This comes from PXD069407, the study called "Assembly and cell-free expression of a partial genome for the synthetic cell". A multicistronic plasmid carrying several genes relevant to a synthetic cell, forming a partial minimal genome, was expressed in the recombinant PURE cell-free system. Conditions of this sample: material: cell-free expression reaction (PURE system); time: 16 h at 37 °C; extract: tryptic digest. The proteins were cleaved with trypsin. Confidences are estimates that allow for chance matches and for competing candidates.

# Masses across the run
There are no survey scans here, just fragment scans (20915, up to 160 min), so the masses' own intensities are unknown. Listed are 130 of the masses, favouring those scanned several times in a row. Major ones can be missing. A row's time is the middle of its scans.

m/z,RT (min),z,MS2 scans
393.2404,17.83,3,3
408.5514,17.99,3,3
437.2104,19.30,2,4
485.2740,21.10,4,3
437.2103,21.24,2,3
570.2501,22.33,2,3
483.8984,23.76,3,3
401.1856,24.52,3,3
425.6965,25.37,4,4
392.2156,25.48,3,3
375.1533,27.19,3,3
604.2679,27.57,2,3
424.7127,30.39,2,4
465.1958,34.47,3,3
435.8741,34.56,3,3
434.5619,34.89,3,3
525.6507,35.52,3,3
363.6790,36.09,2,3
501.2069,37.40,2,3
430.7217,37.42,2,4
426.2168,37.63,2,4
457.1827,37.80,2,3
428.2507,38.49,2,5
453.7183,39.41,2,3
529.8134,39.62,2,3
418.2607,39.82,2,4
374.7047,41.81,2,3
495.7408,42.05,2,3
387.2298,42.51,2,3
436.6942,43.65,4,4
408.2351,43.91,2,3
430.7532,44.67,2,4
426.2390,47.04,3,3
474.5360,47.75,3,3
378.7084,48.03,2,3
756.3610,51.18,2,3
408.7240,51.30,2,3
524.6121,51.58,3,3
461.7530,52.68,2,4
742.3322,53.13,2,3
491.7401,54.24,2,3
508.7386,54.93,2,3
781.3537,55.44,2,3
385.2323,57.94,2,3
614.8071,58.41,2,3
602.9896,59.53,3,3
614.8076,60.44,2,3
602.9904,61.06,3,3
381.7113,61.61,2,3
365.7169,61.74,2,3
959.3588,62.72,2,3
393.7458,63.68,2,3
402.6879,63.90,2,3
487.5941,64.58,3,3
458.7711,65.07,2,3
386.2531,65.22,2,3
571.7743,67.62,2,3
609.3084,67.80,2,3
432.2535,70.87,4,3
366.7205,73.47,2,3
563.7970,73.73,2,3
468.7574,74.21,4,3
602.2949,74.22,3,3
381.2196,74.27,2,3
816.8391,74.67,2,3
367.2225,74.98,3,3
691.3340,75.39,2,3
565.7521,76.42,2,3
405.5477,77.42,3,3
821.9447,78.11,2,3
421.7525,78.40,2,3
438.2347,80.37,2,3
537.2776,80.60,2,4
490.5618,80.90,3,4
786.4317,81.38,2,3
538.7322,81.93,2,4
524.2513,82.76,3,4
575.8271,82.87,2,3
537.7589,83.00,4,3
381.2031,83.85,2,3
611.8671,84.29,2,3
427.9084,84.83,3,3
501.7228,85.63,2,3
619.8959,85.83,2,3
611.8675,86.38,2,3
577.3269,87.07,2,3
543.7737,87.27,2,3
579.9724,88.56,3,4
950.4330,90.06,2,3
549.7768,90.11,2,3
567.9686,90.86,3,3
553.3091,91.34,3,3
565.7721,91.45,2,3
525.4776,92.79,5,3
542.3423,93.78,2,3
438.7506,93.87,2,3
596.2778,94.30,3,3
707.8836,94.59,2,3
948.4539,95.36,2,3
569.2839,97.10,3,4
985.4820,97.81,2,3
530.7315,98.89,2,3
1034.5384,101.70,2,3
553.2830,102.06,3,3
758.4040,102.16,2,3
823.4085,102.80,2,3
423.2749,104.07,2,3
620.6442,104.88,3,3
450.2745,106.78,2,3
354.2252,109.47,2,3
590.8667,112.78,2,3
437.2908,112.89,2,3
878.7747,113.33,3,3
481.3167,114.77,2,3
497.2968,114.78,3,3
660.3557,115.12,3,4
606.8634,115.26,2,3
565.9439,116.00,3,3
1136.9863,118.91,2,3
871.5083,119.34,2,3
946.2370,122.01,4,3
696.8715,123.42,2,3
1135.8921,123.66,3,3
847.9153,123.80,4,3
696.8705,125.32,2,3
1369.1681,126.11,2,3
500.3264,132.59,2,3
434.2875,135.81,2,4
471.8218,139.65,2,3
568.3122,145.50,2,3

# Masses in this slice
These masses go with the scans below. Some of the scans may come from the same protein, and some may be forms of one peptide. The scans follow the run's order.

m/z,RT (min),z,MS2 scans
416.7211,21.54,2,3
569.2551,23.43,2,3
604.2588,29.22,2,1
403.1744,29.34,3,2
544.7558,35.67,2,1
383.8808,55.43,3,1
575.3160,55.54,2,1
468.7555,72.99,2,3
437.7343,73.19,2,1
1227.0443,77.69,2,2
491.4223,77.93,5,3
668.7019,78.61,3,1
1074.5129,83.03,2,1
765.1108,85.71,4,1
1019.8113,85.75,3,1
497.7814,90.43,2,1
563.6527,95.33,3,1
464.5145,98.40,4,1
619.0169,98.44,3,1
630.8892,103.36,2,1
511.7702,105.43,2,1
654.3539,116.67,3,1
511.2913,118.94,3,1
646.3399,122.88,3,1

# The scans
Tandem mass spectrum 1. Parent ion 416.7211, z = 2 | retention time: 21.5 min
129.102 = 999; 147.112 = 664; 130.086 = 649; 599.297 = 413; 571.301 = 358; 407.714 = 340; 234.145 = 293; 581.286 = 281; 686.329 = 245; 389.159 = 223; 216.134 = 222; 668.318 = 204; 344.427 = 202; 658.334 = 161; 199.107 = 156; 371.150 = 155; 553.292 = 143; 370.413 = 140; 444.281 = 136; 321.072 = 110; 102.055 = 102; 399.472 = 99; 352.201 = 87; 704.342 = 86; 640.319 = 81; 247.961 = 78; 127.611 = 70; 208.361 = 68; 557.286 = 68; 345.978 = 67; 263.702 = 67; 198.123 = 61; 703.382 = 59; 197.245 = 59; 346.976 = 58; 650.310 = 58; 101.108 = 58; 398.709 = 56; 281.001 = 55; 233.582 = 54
Matches:
#1 ECRPLSK: firm
Protein: Small ribosomal subunit protein uS17 (rpsQ, P0AG65, Escherichia coli)
Ions assigned:
  129.102 y1-H2O
  147.112 y1
  130.086 y1-NH3
  599.297 b5
  571.301 a5
  407.714 parent-H2O 2+
  234.145 y2
  581.286 b5-H2O
  686.329 b6
  389.159 b3
  216.134 y2-H2O
  668.318 b6-H2O
  658.334 a6
  371.150 b3-H2O
  444.281 y4
  102.055 a1
  352.201 y6 2+
  101.108 immonium K

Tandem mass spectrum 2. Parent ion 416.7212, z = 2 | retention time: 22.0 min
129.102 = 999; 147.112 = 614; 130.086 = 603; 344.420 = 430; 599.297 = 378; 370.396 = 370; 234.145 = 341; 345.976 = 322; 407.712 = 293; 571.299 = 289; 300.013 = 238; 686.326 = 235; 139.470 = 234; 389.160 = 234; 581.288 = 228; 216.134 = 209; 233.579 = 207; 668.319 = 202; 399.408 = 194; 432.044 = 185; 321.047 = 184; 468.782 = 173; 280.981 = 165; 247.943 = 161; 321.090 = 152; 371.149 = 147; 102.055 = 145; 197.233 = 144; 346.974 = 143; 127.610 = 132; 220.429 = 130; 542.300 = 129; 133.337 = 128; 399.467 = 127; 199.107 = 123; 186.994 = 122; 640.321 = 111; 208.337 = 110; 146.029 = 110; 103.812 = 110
The same precursor as scan 1. Recurring here: that scan's b3, b5, b6, y1 and y2.
Matches:
#1 ECRPLSK: firm
Protein: Small ribosomal subunit protein uS17 (rpsQ, P0AG65, Escherichia coli)
Ions assigned:
  129.102 y1-H2O
  147.112 y1
  130.086 y1-NH3
  599.297 b5
  234.145 y2
  407.712 parent-H2O 2+
  571.299 a5
  686.326 b6
  389.160 b3
  581.288 b5-H2O
  216.134 y2-H2O
  668.319 b6-H2O
  371.149 b3-H2O
  102.055 a1

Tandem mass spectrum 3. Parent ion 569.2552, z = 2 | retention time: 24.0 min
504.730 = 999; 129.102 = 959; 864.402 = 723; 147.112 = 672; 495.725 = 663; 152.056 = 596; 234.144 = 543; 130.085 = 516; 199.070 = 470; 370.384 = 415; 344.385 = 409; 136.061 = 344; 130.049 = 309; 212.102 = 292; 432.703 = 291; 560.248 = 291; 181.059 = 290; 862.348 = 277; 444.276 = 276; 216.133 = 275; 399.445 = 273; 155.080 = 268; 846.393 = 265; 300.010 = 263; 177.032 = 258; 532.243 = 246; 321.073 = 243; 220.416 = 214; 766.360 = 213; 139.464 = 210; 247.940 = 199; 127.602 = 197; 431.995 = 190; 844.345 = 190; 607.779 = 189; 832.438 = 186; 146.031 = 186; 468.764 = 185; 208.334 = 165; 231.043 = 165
Compared with scan 1, the neutral mass is about 305.07 Da heavier. The peaks in common include that scan's y1, y2 and y4. Shifted by that mass, divided by the ion's charge: scan 1's y6 2+ to 504.730.
Matches:
#1 EC[+305.0682]RPLSK: good
Protein: Small ribosomal subunit protein uS17 (rpsQ, P0AG65, Escherichia coli)
Ions assigned:
  504.730 y6 2+
  129.102 y1-H2O
  147.112 y1
  495.725 y6-H2O 2+
  234.144 y2
  130.085 y1-NH3
  560.248 parent-H2O 2+
  444.276 y4
  216.133 y2-H2O

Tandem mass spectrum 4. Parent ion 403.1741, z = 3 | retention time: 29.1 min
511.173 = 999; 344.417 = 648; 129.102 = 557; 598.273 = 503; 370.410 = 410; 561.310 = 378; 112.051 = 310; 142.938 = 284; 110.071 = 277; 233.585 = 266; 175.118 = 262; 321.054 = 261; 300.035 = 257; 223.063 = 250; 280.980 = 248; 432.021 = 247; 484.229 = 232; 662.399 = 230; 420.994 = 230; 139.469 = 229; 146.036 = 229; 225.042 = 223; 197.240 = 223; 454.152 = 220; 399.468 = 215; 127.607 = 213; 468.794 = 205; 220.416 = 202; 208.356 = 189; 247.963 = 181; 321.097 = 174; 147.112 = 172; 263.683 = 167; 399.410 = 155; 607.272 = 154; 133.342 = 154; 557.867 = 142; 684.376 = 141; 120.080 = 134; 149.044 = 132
Matches:
#1 FHAGANVGC[+119.0041]GR: good
Protein: Large ribosomal subunit protein bL27 (rpmA, P0A7M0, Escherichia coli)
Ions assigned:
  511.173 y4
  598.273 b6
  110.071 immonium H
  175.118 y1
  484.229 b5
  454.152 y3
  120.080 immonium F

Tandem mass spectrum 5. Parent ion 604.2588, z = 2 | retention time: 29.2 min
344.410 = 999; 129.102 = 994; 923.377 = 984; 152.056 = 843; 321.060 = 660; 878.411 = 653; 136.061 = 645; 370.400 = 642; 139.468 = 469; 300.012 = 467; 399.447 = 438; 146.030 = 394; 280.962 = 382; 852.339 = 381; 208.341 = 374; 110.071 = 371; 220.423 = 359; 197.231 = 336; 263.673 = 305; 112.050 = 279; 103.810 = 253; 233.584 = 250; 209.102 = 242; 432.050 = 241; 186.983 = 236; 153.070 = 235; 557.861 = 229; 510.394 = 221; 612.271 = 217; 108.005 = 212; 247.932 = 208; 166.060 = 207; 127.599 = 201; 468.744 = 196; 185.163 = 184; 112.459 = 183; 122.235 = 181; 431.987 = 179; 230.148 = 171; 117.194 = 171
Matches:
#1 FHAGANVGC[+119.0041]GR: speculative
Protein: Large ribosomal subunit protein bL27 (rpmA, P0A7M0, Escherichia coli), if the peptide is right
Ions assigned:
  923.377 y9
  852.339 y8
  110.071 immonium H

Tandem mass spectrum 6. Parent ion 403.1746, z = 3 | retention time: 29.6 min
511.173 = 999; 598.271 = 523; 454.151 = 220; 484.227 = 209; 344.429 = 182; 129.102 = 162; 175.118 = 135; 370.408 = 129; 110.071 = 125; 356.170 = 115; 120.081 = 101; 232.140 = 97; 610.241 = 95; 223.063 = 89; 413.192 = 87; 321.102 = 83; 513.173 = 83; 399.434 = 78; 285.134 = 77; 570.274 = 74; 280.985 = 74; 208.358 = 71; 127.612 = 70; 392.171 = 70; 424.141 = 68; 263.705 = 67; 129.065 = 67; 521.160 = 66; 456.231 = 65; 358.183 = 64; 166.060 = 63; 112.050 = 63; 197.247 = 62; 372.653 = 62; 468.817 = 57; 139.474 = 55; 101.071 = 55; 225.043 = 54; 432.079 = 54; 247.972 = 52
The same precursor as scan 4. Recurring here: scan 4's b5, b6, y1, y3 and y4.
Matches:
#1 FHAGANVGC[+119.0041]GR: good
Protein: Large ribosomal subunit protein bL27 (rpmA, P0A7M0, Escherichia coli)
Ions assigned:
  511.173 y4
  598.271 b6
  454.151 y3
  484.227 b5
  175.118 y1
  110.071 immonium H
  356.170 b3
  120.081 immonium F
  232.140 y2
  610.241 y5
  413.192 b4
  285.134 b2
  570.274 a6
  129.065 int(AG)
  456.231 a5
  101.071 int(AG-CO)

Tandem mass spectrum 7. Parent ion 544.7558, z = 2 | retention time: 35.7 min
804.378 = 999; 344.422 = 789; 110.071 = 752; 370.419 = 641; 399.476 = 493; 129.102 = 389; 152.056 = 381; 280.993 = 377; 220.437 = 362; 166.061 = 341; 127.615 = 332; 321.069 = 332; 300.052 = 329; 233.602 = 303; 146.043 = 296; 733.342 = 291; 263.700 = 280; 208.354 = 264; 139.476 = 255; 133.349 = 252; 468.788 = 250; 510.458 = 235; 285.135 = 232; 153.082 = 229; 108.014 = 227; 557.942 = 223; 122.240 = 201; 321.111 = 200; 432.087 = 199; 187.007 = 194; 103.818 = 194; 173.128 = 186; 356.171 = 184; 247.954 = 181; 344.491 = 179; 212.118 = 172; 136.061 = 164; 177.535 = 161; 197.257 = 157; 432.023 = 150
Matches:
#1 FHAGANVGCGR: tentative
Protein: Large ribosomal subunit protein bL27 (rpmA, P0A7M0, Escherichia coli), if the peptide is right
Ions assigned:
  804.378 y9
  110.071 immonium H
  733.342 y8
  285.135 b2
  356.171 b3

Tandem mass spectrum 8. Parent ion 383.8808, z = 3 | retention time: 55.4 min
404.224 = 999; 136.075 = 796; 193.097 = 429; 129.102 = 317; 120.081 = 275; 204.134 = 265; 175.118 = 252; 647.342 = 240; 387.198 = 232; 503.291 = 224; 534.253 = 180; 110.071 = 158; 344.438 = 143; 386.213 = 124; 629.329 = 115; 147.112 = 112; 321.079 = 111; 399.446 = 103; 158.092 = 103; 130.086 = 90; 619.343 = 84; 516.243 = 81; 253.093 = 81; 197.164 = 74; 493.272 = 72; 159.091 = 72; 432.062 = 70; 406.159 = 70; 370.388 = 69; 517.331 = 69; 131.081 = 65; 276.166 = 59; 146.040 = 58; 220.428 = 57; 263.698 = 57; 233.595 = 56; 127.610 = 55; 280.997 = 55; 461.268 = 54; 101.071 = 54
Matches:
#1 KFEELVQTR: firm
Protein: Chaperone protein DnaK (dnaK, P0A6Z0, Escherichia coli)
Ions assigned:
  404.224 y3
  120.081 immonium F
  175.118 y1
  647.342 b5
  387.198 b3-H2O
  503.291 y4
  534.253 b4
  386.213 y3-H2O
  629.329 b5-H2O
  158.092 y1-NH3
  619.343 a5
  516.243 b4-H2O
  406.159 int(FEE)
  276.166 b2
  101.071 immonium Q

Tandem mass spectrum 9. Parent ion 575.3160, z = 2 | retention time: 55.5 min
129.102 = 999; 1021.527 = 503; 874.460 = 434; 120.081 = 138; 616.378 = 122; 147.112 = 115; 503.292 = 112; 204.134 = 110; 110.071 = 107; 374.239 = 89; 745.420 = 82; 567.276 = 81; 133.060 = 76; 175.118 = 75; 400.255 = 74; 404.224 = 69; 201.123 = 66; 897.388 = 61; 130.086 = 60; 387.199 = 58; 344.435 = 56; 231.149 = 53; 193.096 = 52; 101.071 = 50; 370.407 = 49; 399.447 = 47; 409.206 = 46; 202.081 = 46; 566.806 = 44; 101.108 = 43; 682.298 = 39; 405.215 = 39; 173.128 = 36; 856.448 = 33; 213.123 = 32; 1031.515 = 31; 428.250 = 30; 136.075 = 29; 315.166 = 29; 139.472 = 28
The same neutral mass as scan 8, in a different charge state and at about the same time. Shared peaks include scan 8's y1, y3 and y4.
Matches:
#1 KFEELVQTR: firm
Protein: Chaperone protein DnaK (dnaK, P0A6Z0, Escherichia coli)
Ions assigned:
  1021.527 y8
  874.460 b7
  120.081 immonium F
  616.378 y5
  503.292 y4
  745.420 y6
  175.118 y1
  404.224 y3
  387.199 b3-H2O
  101.071 immonium Q
  566.806 parent-NH3 2+
  101.108 a1
  405.215 b3
  856.448 b7-H2O
  315.166 b5-H2O 2+
Likely interfering peptide: LKDLETQSQDGTFDK, 3+, precursor 575.62. Ions: y1 147.112, y3 409.206, y5 567.276, y6 682.298, y8 897.388

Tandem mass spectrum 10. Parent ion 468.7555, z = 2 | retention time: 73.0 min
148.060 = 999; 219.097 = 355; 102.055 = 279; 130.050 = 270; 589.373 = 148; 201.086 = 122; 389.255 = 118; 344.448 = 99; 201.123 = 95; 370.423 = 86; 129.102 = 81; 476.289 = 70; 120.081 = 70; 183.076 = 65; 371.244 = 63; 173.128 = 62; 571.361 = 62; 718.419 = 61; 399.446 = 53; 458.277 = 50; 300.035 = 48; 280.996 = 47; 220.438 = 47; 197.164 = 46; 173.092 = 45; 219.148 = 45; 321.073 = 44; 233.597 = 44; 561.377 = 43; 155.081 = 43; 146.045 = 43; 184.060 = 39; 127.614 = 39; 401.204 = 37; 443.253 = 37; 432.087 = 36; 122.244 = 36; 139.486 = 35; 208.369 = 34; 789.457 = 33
Matches:
#1 KFISIEAE: firm
Protein: Large ribosomal subunit protein bL27 (rpmA, P0A7M0, Escherichia coli)
Ions assigned:
  148.060 y1
  219.097 y2
  102.055 immonium E
  130.050 y1-H2O
  589.373 b5
  201.086 y2-H2O
  389.255 b3
  201.123 int(IS)
  476.289 b4
  120.081 immonium F
  371.244 b3-H2O
  173.128 int(IS-CO)
  571.361 b5-H2O
  718.419 b6
  458.277 b4-H2O
  561.377 a5
  401.204 int(SIEA)
  443.253 int(ISIE)
  789.457 b7

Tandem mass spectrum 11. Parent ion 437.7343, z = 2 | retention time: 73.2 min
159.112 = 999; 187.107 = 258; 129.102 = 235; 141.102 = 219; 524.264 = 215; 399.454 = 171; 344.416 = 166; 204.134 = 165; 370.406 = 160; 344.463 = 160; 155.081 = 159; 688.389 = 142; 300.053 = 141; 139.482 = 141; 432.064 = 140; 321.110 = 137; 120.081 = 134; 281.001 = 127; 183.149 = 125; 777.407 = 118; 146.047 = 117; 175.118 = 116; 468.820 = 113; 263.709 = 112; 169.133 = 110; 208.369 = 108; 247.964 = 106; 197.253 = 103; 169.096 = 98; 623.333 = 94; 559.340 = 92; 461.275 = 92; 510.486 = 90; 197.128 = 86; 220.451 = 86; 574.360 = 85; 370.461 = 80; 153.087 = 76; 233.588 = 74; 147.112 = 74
Matches:
#1 PGPVMAFR: good
Protein: p-aminobenzoyl-glutamate hydrolase subunit A (abgA, P77357, Escherichia coli)
Ions assigned:
  524.264 y4
  155.081 b2
  120.081 immonium F
  777.407 y7
  175.118 y1
  623.333 y5

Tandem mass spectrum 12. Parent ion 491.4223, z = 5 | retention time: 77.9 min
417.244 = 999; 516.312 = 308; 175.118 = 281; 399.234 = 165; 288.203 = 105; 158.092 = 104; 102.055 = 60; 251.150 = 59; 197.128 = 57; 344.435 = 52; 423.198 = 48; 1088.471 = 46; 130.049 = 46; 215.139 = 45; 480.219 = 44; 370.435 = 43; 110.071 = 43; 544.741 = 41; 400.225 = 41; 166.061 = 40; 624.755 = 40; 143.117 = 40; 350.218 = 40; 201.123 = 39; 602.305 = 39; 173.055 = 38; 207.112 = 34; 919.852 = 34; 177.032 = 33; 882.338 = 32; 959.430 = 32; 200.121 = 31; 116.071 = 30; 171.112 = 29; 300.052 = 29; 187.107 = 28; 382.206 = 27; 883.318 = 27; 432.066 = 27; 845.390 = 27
Matches:
#1 LHVHDENNEC[+305.0682]GIGDVVEIR: tentative
Protein: Small ribosomal subunit protein uS17 (rpsQ, P0AG65, Escherichia coli), if the peptide is right
Ions assigned:
  417.244 y3
  516.312 y4
  175.118 y1
  399.234 y3-H2O
  288.203 y2
  158.092 y1-NH3
  102.055 immonium E
  251.150 b2
  423.198 b7 2+
  1088.471 b9
  480.219 b8 2+
  110.071 immonium H
  544.741 b9 2+
  143.117 int(GI-CO)
  350.218 b3
  602.305 b5
  173.055 int(GD)
  919.852 b14 2+
  959.430 b8
  200.121 y3-H2O 2+
  171.112 int(GI)
  845.390 b7

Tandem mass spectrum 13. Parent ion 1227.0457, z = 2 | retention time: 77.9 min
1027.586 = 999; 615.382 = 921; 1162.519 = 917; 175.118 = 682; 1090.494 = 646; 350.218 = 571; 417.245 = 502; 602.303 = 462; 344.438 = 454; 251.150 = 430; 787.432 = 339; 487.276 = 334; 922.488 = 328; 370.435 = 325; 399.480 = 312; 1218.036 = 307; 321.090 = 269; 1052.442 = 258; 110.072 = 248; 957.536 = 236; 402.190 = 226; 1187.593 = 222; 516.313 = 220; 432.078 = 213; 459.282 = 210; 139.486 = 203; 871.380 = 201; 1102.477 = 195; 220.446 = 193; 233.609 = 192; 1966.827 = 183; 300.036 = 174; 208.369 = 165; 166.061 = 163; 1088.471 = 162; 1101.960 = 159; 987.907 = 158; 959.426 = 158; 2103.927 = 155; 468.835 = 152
Matches:
#1 LHVHDENNEC[+305.0682]GIGDVVEIR: good
Protein: Small ribosomal subunit protein uS17 (rpsQ, P0AG65, Escherichia coli)
Ions assigned:
  615.382 y5
  175.118 y1
  350.218 b3
  417.245 y3
  602.303 b5
  251.150 b2
  787.432 y7
  487.276 b4
  1218.036 parent-H2O 2+
  1052.442 y16 2+
  110.072 immonium H
  957.536 y9
  516.313 y4
  459.282 a4
  1966.827 y15
  1088.471 b9
  1101.960 y17 2+
  959.426 b8

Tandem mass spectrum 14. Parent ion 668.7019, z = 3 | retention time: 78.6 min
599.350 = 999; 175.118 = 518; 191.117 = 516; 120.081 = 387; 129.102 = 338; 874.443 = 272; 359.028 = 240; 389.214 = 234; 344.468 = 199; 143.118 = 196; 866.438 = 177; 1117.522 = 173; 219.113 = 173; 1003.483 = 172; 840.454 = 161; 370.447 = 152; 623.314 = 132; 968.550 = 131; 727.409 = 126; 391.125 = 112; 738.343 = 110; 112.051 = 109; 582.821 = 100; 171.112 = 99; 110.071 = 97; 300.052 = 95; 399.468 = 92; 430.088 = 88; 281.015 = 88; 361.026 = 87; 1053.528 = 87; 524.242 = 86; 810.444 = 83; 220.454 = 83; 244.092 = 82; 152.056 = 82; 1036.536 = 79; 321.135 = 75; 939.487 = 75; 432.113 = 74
Matches: no reliable match
Seems to contain ions of: AFNEM[+15.9949]QPIVDR, 2+, precursor 668.32. Ions: y1 175.118, b2 219.113, y3 389.214, y5 599.350, y6 727.409, y7 874.443, y8 1003.483

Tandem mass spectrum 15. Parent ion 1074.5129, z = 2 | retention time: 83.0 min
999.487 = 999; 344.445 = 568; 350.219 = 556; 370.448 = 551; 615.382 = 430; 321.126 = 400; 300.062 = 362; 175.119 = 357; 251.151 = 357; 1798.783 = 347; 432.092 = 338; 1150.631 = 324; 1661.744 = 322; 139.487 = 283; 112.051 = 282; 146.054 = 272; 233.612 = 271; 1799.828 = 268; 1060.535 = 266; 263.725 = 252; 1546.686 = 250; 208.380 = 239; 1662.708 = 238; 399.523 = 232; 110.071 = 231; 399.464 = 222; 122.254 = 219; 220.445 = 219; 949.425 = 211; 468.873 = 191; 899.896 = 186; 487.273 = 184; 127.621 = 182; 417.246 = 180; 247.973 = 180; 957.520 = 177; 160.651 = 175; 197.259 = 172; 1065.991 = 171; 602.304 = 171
Compared with scan 13, the neutral mass is about 305.07 Da lighter. The peaks in common include that scan's b2, b3, b4, b5, y1, y3, y5 and y9. Shifted by that mass, divided by the ion's charge: that scan's y15 to 1661.744, y16 2+ to 899.896, y17 2+ to 949.425.
Matches:
#1 LHVHDENNECGIGDVVEIR: firm
Protein: Small ribosomal subunit protein uS17 (rpsQ, P0AG65, Escherichia coli)
Ions assigned:
  350.219 b3
  615.382 y5
  175.119 y1
  251.151 b2
  1798.783 y16
  1661.744 y15
  1060.535 y10
  1546.686 y14
  110.071 immonium H
  949.425 y17 2+
  899.896 y16 2+
  487.273 b4
  417.246 y3
  957.520 y9
  1065.991 parent-NH3 2+
  602.304 b5

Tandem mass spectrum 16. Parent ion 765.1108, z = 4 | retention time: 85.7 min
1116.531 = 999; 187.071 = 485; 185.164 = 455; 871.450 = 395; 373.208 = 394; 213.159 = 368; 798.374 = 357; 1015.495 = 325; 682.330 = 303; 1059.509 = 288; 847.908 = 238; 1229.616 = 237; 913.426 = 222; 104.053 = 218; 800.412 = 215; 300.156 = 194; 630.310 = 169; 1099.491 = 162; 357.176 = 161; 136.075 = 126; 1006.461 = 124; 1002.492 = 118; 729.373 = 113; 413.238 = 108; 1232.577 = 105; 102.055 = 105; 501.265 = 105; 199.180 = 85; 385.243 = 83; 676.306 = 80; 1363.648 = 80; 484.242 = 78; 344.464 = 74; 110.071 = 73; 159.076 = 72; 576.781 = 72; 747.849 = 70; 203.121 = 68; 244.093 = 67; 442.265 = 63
Matches:
#1 LVIENYQGEGEMVTMPNHPNKPEMGSR: good
Protein: Glutamine--tRNA ligase (glnS, P00962, Escherichia coli)
Ions assigned:
  187.071 int(GE)
  185.164 a2
  213.159 b2
  798.374 y14 2+
  1015.495 y9
  682.330 y12 2+
  847.908 y15 2+
  913.426 y16 2+
  104.053 immonium M
  1099.491 y20 2+
  357.176 int(IEN)
  136.075 immonium Y
  1006.461 y18 2+
  1232.577 b11
  102.055 immonium E
  676.306 y6
  1363.648 y12
  110.071 immonium H
  159.076 int(GE-CO)
  576.781 y10 2+
  747.849 y13 2+
  244.093 int(EN)

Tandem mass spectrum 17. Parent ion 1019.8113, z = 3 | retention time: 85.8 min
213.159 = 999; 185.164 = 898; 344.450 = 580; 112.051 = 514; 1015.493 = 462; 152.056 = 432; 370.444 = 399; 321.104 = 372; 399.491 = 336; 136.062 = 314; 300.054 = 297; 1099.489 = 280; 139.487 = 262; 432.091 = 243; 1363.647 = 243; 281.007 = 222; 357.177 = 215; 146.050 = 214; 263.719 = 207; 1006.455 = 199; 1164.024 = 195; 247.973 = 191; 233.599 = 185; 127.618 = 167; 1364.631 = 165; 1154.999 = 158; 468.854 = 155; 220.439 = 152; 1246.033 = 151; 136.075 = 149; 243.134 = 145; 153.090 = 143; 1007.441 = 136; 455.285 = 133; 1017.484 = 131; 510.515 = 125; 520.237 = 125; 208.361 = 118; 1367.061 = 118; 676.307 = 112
The same neutral mass as scan 16, at another charge and at about the same time. Recurring here: that scan's b2, y6, y9, y18 2+ and y20 2+.
Matches:
#1 LVIENYQGEGEMVTMPNHPNKPEMGSR: good
Protein: Glutamine--tRNA ligase (glnS, P00962, Escherichia coli)
Ions assigned:
  213.159 b2
  185.164 a2
  1015.493 y9
  1099.489 y20 2+
  357.177 int(IEN)
  1006.455 y18 2+
  1154.999 y21-NH3 2+
  136.075 immonium Y
  455.285 b4
  520.237 int(IENY)
  676.307 y6

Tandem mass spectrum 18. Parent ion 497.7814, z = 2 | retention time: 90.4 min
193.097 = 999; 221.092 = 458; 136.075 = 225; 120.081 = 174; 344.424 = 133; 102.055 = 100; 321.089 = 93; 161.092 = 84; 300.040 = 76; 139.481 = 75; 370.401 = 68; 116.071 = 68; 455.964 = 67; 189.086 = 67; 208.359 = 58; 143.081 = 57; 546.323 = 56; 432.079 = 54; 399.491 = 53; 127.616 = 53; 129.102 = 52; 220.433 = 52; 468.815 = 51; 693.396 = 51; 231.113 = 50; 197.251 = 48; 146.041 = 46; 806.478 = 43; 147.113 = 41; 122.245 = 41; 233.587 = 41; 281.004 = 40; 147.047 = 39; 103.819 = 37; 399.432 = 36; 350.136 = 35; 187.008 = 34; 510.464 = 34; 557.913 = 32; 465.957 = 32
Matches:
#1 STLFNALTK: good
Protein: Ribosome-binding ATPase YchF (ychF, P0ABU3, Escherichia coli)
Ions assigned:
  120.081 immonium F
  161.092 a2
  189.086 b2
  546.323 y5
  129.102 y1-H2O
  693.396 y6
  806.478 y7
  147.113 y1

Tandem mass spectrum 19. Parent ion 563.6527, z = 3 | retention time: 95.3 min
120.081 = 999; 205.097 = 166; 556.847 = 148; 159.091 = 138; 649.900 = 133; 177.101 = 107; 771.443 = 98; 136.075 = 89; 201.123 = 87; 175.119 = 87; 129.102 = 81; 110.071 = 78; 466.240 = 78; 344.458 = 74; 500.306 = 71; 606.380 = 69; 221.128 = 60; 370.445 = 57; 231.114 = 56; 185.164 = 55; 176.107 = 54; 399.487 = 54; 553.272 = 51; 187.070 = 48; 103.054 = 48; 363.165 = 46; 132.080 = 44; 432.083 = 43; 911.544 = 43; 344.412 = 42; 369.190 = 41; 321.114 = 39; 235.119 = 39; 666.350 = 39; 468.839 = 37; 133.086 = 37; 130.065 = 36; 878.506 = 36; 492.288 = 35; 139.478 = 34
Matches:
#1 FGGESVLAGSIIVRQR: good
Protein: Large ribosomal subunit protein bL27 (rpmA, P0A7M0, Escherichia coli)
Ions assigned:
  120.081 immonium F
  205.097 b2
  556.847 y10 2+
  649.900 y12 2+
  177.101 a2
  771.443 y15 2+
  201.123 int(SI)
  175.119 y1
  500.306 y9 2+
  606.380 y11 2+
  187.070 int(GE)
  911.544 y8-NH3

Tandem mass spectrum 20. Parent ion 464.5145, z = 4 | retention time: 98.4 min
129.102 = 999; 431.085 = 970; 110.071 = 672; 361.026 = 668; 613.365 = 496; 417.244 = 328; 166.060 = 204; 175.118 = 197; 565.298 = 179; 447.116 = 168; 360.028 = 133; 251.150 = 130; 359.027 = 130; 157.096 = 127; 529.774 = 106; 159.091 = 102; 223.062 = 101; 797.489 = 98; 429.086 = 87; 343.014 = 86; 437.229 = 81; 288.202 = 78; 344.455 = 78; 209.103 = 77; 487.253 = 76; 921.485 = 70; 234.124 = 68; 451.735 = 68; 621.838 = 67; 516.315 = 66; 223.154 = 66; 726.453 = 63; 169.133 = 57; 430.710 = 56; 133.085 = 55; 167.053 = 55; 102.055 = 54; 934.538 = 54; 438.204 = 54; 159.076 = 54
Matches:
#1 GVIHWVSAAHALPVEIR: firm
Protein: Glutamine--tRNA ligase (glnS, P00962, Escherichia coli)
Ions assigned:
  129.102 a2
  110.071 immonium H
  613.365 y5
  417.244 y3
  175.118 y1
  565.298 b11 2+
  251.150 int(IH)
  157.096 b2
  529.774 b10 2+
  159.091 immonium W
  797.489 y7
  437.229 int(IHW)
  288.202 y2
  209.103 int(AH)
  921.485 b9
  621.838 b12 2+
  516.315 y4
  223.154 int(IH-CO)
  726.453 y6
  102.055 immonium E
  934.538 y8
  159.076 int(SA)

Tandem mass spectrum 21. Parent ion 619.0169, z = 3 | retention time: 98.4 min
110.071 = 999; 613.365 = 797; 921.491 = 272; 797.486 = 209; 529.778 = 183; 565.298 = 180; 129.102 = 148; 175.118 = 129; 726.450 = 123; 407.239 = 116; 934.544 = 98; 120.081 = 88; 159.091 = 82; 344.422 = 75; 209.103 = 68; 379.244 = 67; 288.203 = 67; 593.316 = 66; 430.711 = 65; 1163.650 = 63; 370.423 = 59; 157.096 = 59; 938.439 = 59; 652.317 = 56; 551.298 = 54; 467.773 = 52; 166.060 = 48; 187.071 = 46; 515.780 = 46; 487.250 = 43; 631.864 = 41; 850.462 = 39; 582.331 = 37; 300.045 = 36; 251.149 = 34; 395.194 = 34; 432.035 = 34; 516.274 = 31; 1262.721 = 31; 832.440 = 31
Same neutral mass as scan 20, at another charge and at about the same time. Shared peaks include that scan's b10 2+, b11 2+, y1, y2, y5, y6, y7 and y8.
Matches:
#1 GVIHWVSAAHALPVEIR: firm
Protein: Glutamine--tRNA ligase (glnS, P00962, Escherichia coli)
Ions assigned:
  110.071 immonium H
  613.365 y5
  921.491 b9
  797.486 y7
  529.778 b10 2+
  565.298 b11 2+
  129.102 a2
  175.118 y1
  726.450 y6
  407.239 b4
  934.544 y8
  159.091 immonium W
  209.103 int(AH)
  379.244 a4
  288.203 y2
  593.316 b5
  1163.650 y11
  157.096 b2
  467.773 y8 2+
  631.864 y12 2+
  850.462 b8
  582.331 y11 2+
  251.149 int(IH)
  1262.721 y12
  832.440 b8-H2O

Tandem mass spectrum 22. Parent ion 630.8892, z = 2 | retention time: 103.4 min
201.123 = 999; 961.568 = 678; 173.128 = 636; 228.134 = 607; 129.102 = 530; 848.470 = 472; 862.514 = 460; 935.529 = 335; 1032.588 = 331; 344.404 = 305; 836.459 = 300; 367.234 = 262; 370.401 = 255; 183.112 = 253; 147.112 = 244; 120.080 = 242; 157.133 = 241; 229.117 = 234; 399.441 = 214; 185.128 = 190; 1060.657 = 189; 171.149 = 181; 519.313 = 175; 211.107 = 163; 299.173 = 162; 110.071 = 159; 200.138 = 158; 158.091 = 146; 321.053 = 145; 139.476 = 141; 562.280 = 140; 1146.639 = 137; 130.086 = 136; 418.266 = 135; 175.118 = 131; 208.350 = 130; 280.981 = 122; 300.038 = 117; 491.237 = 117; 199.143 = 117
Matches:
#1 SIVVAIERFVK: good
Protein: Small ribosomal subunit protein uS17 (rpsQ, P0AG65, Escherichia coli)
Ions assigned:
  201.123 b2
  961.568 y8
  173.128 a2
  129.102 y1-H2O
  862.514 y7
  183.112 b2-H2O
  147.112 y1
  120.080 immonium F
  1060.657 y9
  130.086 y1-NH3
Likely interfering peptide: INALETVTIASK, 2+, precursor 630.37. Ions: b2 228.134, b3 299.173, y4 418.266, y5 519.313, y8 848.470, y10 1032.588, y11 1146.639

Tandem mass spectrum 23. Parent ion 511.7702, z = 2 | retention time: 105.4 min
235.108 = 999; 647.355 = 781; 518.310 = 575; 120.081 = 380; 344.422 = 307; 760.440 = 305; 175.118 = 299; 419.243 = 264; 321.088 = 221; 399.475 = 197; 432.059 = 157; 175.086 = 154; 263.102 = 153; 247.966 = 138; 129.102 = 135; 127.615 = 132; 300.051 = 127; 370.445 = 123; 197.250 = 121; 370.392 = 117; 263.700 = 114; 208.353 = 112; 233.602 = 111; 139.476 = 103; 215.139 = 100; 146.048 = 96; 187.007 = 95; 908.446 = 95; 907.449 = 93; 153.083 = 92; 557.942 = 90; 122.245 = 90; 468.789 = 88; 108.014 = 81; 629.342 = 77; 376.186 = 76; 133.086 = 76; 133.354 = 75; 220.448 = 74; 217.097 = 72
Matches:
#1 DFIEVMLR: firm
Protein: Uncharacterized protein YpfM (ypfM, A5A621, Escherichia coli)
Ions assigned:
  235.108 a2
  647.355 y5
  518.310 y4
  120.081 immonium F
  760.440 y6
  175.118 y1
  419.243 y3
  263.102 b2
  629.342 y5-H2O
  376.186 b3

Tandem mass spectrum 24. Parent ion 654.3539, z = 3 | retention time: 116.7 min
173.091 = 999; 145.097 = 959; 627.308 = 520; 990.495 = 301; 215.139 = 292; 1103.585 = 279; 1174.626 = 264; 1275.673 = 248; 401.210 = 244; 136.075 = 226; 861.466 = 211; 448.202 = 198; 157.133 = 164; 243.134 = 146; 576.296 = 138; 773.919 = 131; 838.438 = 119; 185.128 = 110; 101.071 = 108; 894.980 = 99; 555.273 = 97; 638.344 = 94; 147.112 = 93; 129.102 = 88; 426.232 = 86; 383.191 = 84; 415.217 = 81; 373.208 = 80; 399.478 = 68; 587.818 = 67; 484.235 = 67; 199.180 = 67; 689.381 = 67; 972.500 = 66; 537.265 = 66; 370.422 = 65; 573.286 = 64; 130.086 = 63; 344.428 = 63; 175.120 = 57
Matches:
#1 TAIESALTALETALKGEDK: firm
Protein: Chaperone protein DnaK (dnaK, P0A6Z0, Escherichia coli)
Ions assigned:
  173.091 b2
  145.097 a2
  215.139 int(LT)
  1103.585 y10
  1174.626 y11
  1275.673 y12
  861.466 y8
  448.202 y4
  157.133 int(AI-CO)
  243.134 int(IE)
  576.296 y5
  773.919 y15 2+
  838.438 y16 2+
  185.128 int(AI)
  894.980 y17 2+
  555.273 b6-H2O
  638.344 y12 2+
  147.112 y1
  129.102 y1-H2O
  415.217 b4
  373.208 int(SALT)
  587.818 y11 2+
  484.235 b5-H2O
  689.381 y6
  972.500 y9-H2O
  573.286 b6
  130.086 y1-NH3

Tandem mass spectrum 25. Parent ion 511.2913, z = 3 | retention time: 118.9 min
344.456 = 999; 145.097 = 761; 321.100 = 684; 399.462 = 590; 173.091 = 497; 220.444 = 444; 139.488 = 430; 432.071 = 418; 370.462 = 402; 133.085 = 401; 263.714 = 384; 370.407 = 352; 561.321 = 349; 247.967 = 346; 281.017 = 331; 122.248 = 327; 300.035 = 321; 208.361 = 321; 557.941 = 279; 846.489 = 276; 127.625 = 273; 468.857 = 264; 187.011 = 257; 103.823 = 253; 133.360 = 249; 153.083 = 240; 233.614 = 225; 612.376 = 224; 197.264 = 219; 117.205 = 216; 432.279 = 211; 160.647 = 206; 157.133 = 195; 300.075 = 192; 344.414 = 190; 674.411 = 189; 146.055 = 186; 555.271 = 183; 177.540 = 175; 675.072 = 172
Against scan 24, the neutral mass is about 429.19 Da lighter. Recurring here: that scan's b2. Moved by the same mass: that scan's y8 to 432.279 (y4 here), y10 to 674.411 (y6 here), y12 to 846.489 (y8 here).
Matches:
#1 TAIESALTALETALK: good
Protein: Chaperone protein DnaK (dnaK, P0A6Z0, Escherichia coli)
Ions assigned:
  145.097 a2
  173.091 b2
  561.321 y5
  846.489 y8
  432.279 y4
  674.411 y6
  555.271 b6-H2O

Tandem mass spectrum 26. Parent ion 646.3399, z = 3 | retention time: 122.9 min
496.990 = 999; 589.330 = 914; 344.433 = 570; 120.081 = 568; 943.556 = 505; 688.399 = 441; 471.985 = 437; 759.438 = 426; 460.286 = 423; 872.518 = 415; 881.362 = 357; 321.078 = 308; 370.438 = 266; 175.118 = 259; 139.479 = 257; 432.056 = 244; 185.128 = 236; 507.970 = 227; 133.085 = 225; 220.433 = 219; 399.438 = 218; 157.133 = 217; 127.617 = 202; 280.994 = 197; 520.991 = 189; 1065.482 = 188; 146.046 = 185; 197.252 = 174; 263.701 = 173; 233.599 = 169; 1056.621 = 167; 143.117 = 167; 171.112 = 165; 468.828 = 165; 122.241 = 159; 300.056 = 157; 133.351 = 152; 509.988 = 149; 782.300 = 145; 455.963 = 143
Matches:
#1 FDFDEQVLAIAVETLAR: firm
Protein: p-aminobenzoyl-glutamate hydrolase subunit A (abgA, P77357, Escherichia coli)
Ions assigned:
  589.330 y5
  120.081 immonium F
  943.556 y9
  688.399 y6
  759.438 y7
  460.286 y4
  872.518 y8
  881.362 b7
  175.118 y1
  185.128 int(LA)
  157.133 int(LA-CO)
  1065.482 b9
  1056.621 y10
  143.117 int(AV-CO)
  171.112 int(AV)
  782.300 b6

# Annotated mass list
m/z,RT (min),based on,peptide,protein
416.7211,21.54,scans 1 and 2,ECRPLSK,rpsQ
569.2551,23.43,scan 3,EC[+305.0682]RPLSK,rpsQ
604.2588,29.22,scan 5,FHAGANVGC[+119.0041]GR (only a guess),"rpmA, if the peptide is right"
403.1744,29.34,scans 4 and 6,FHAGANVGC[+119.0041]GR,rpmA
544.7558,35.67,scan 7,FHAGANVGCGR (uncertain),"rpmA, if the peptide is right"
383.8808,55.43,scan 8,KFEELVQTR,dnaK
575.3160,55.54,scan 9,KFEELVQTR,dnaK
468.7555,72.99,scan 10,KFISIEAE,rpmA
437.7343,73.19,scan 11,PGPVMAFR,abgA
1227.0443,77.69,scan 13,LHVHDENNEC[+305.0682]GIGDVVEIR,rpsQ
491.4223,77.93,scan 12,LHVHDENNEC[+305.0682]GIGDVVEIR (only a guess),"rpsQ, if the peptide is right"
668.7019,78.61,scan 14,unassigned,-
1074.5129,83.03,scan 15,LHVHDENNECGIGDVVEIR,rpsQ
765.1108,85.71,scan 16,LVIENYQGEGEMVTMPNHPNKPEMGSR,glnS
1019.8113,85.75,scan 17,LVIENYQGEGEMVTMPNHPNKPEMGSR,glnS
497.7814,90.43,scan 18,STLFNALTK,ychF
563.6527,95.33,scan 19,FGGESVLAGSIIVRQR,rpmA
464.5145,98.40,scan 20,GVIHWVSAAHALPVEIR,glnS
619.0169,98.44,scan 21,GVIHWVSAAHALPVEIR,glnS
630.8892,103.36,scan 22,SIVVAIERFVK,rpsQ
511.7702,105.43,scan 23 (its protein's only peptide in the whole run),DFIEVMLR,ypfM (rests on one peptide)
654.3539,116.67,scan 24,TAIESALTALETALKGEDK,dnaK
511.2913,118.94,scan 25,TAIESALTALETALK,dnaK
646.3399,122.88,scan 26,FDFDEQVLAIAVETLAR,abgA

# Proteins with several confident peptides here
- Scans 1, 2, 3, 13, 15 and 22: 3 peptides of Small ribosomal subunit protein uS17 (rpsQ, P0AG65, Escherichia coli). These scans cover residues 20-30 and 44-69 of its 84 residues. Scan 12 may belong here too.
- Scans 4, 6, 10 and 19: 3 peptides of Large ribosomal subunit protein bL27 (rpmA, P0A7M0, Escherichia coli). These scans cover residues 26-41, 45-55 and 78-85 of its 85 residues. Scans 5 and 7 may belong here too.
- Scans 8, 9, 24 and 25: 3 peptides of Chaperone protein DnaK (dnaK, P0A6Z0, Escherichia coli). These scans cover residues 528-536 and 563-581 of its 638 residues.
- Scans 11 and 26: 2 peptides of p-aminobenzoyl-glutamate hydrolase subunit A (abgA, P77357, Escherichia coli). These scans cover residues 107-114 and 409-425 of its 436 residues.
- Scans 16, 17, 20 and 21: 2 peptides of Glutamine--tRNA ligase (glnS, P00962, Escherichia coli). These scans cover residues 352-378 and 455-471 of its 554 residues.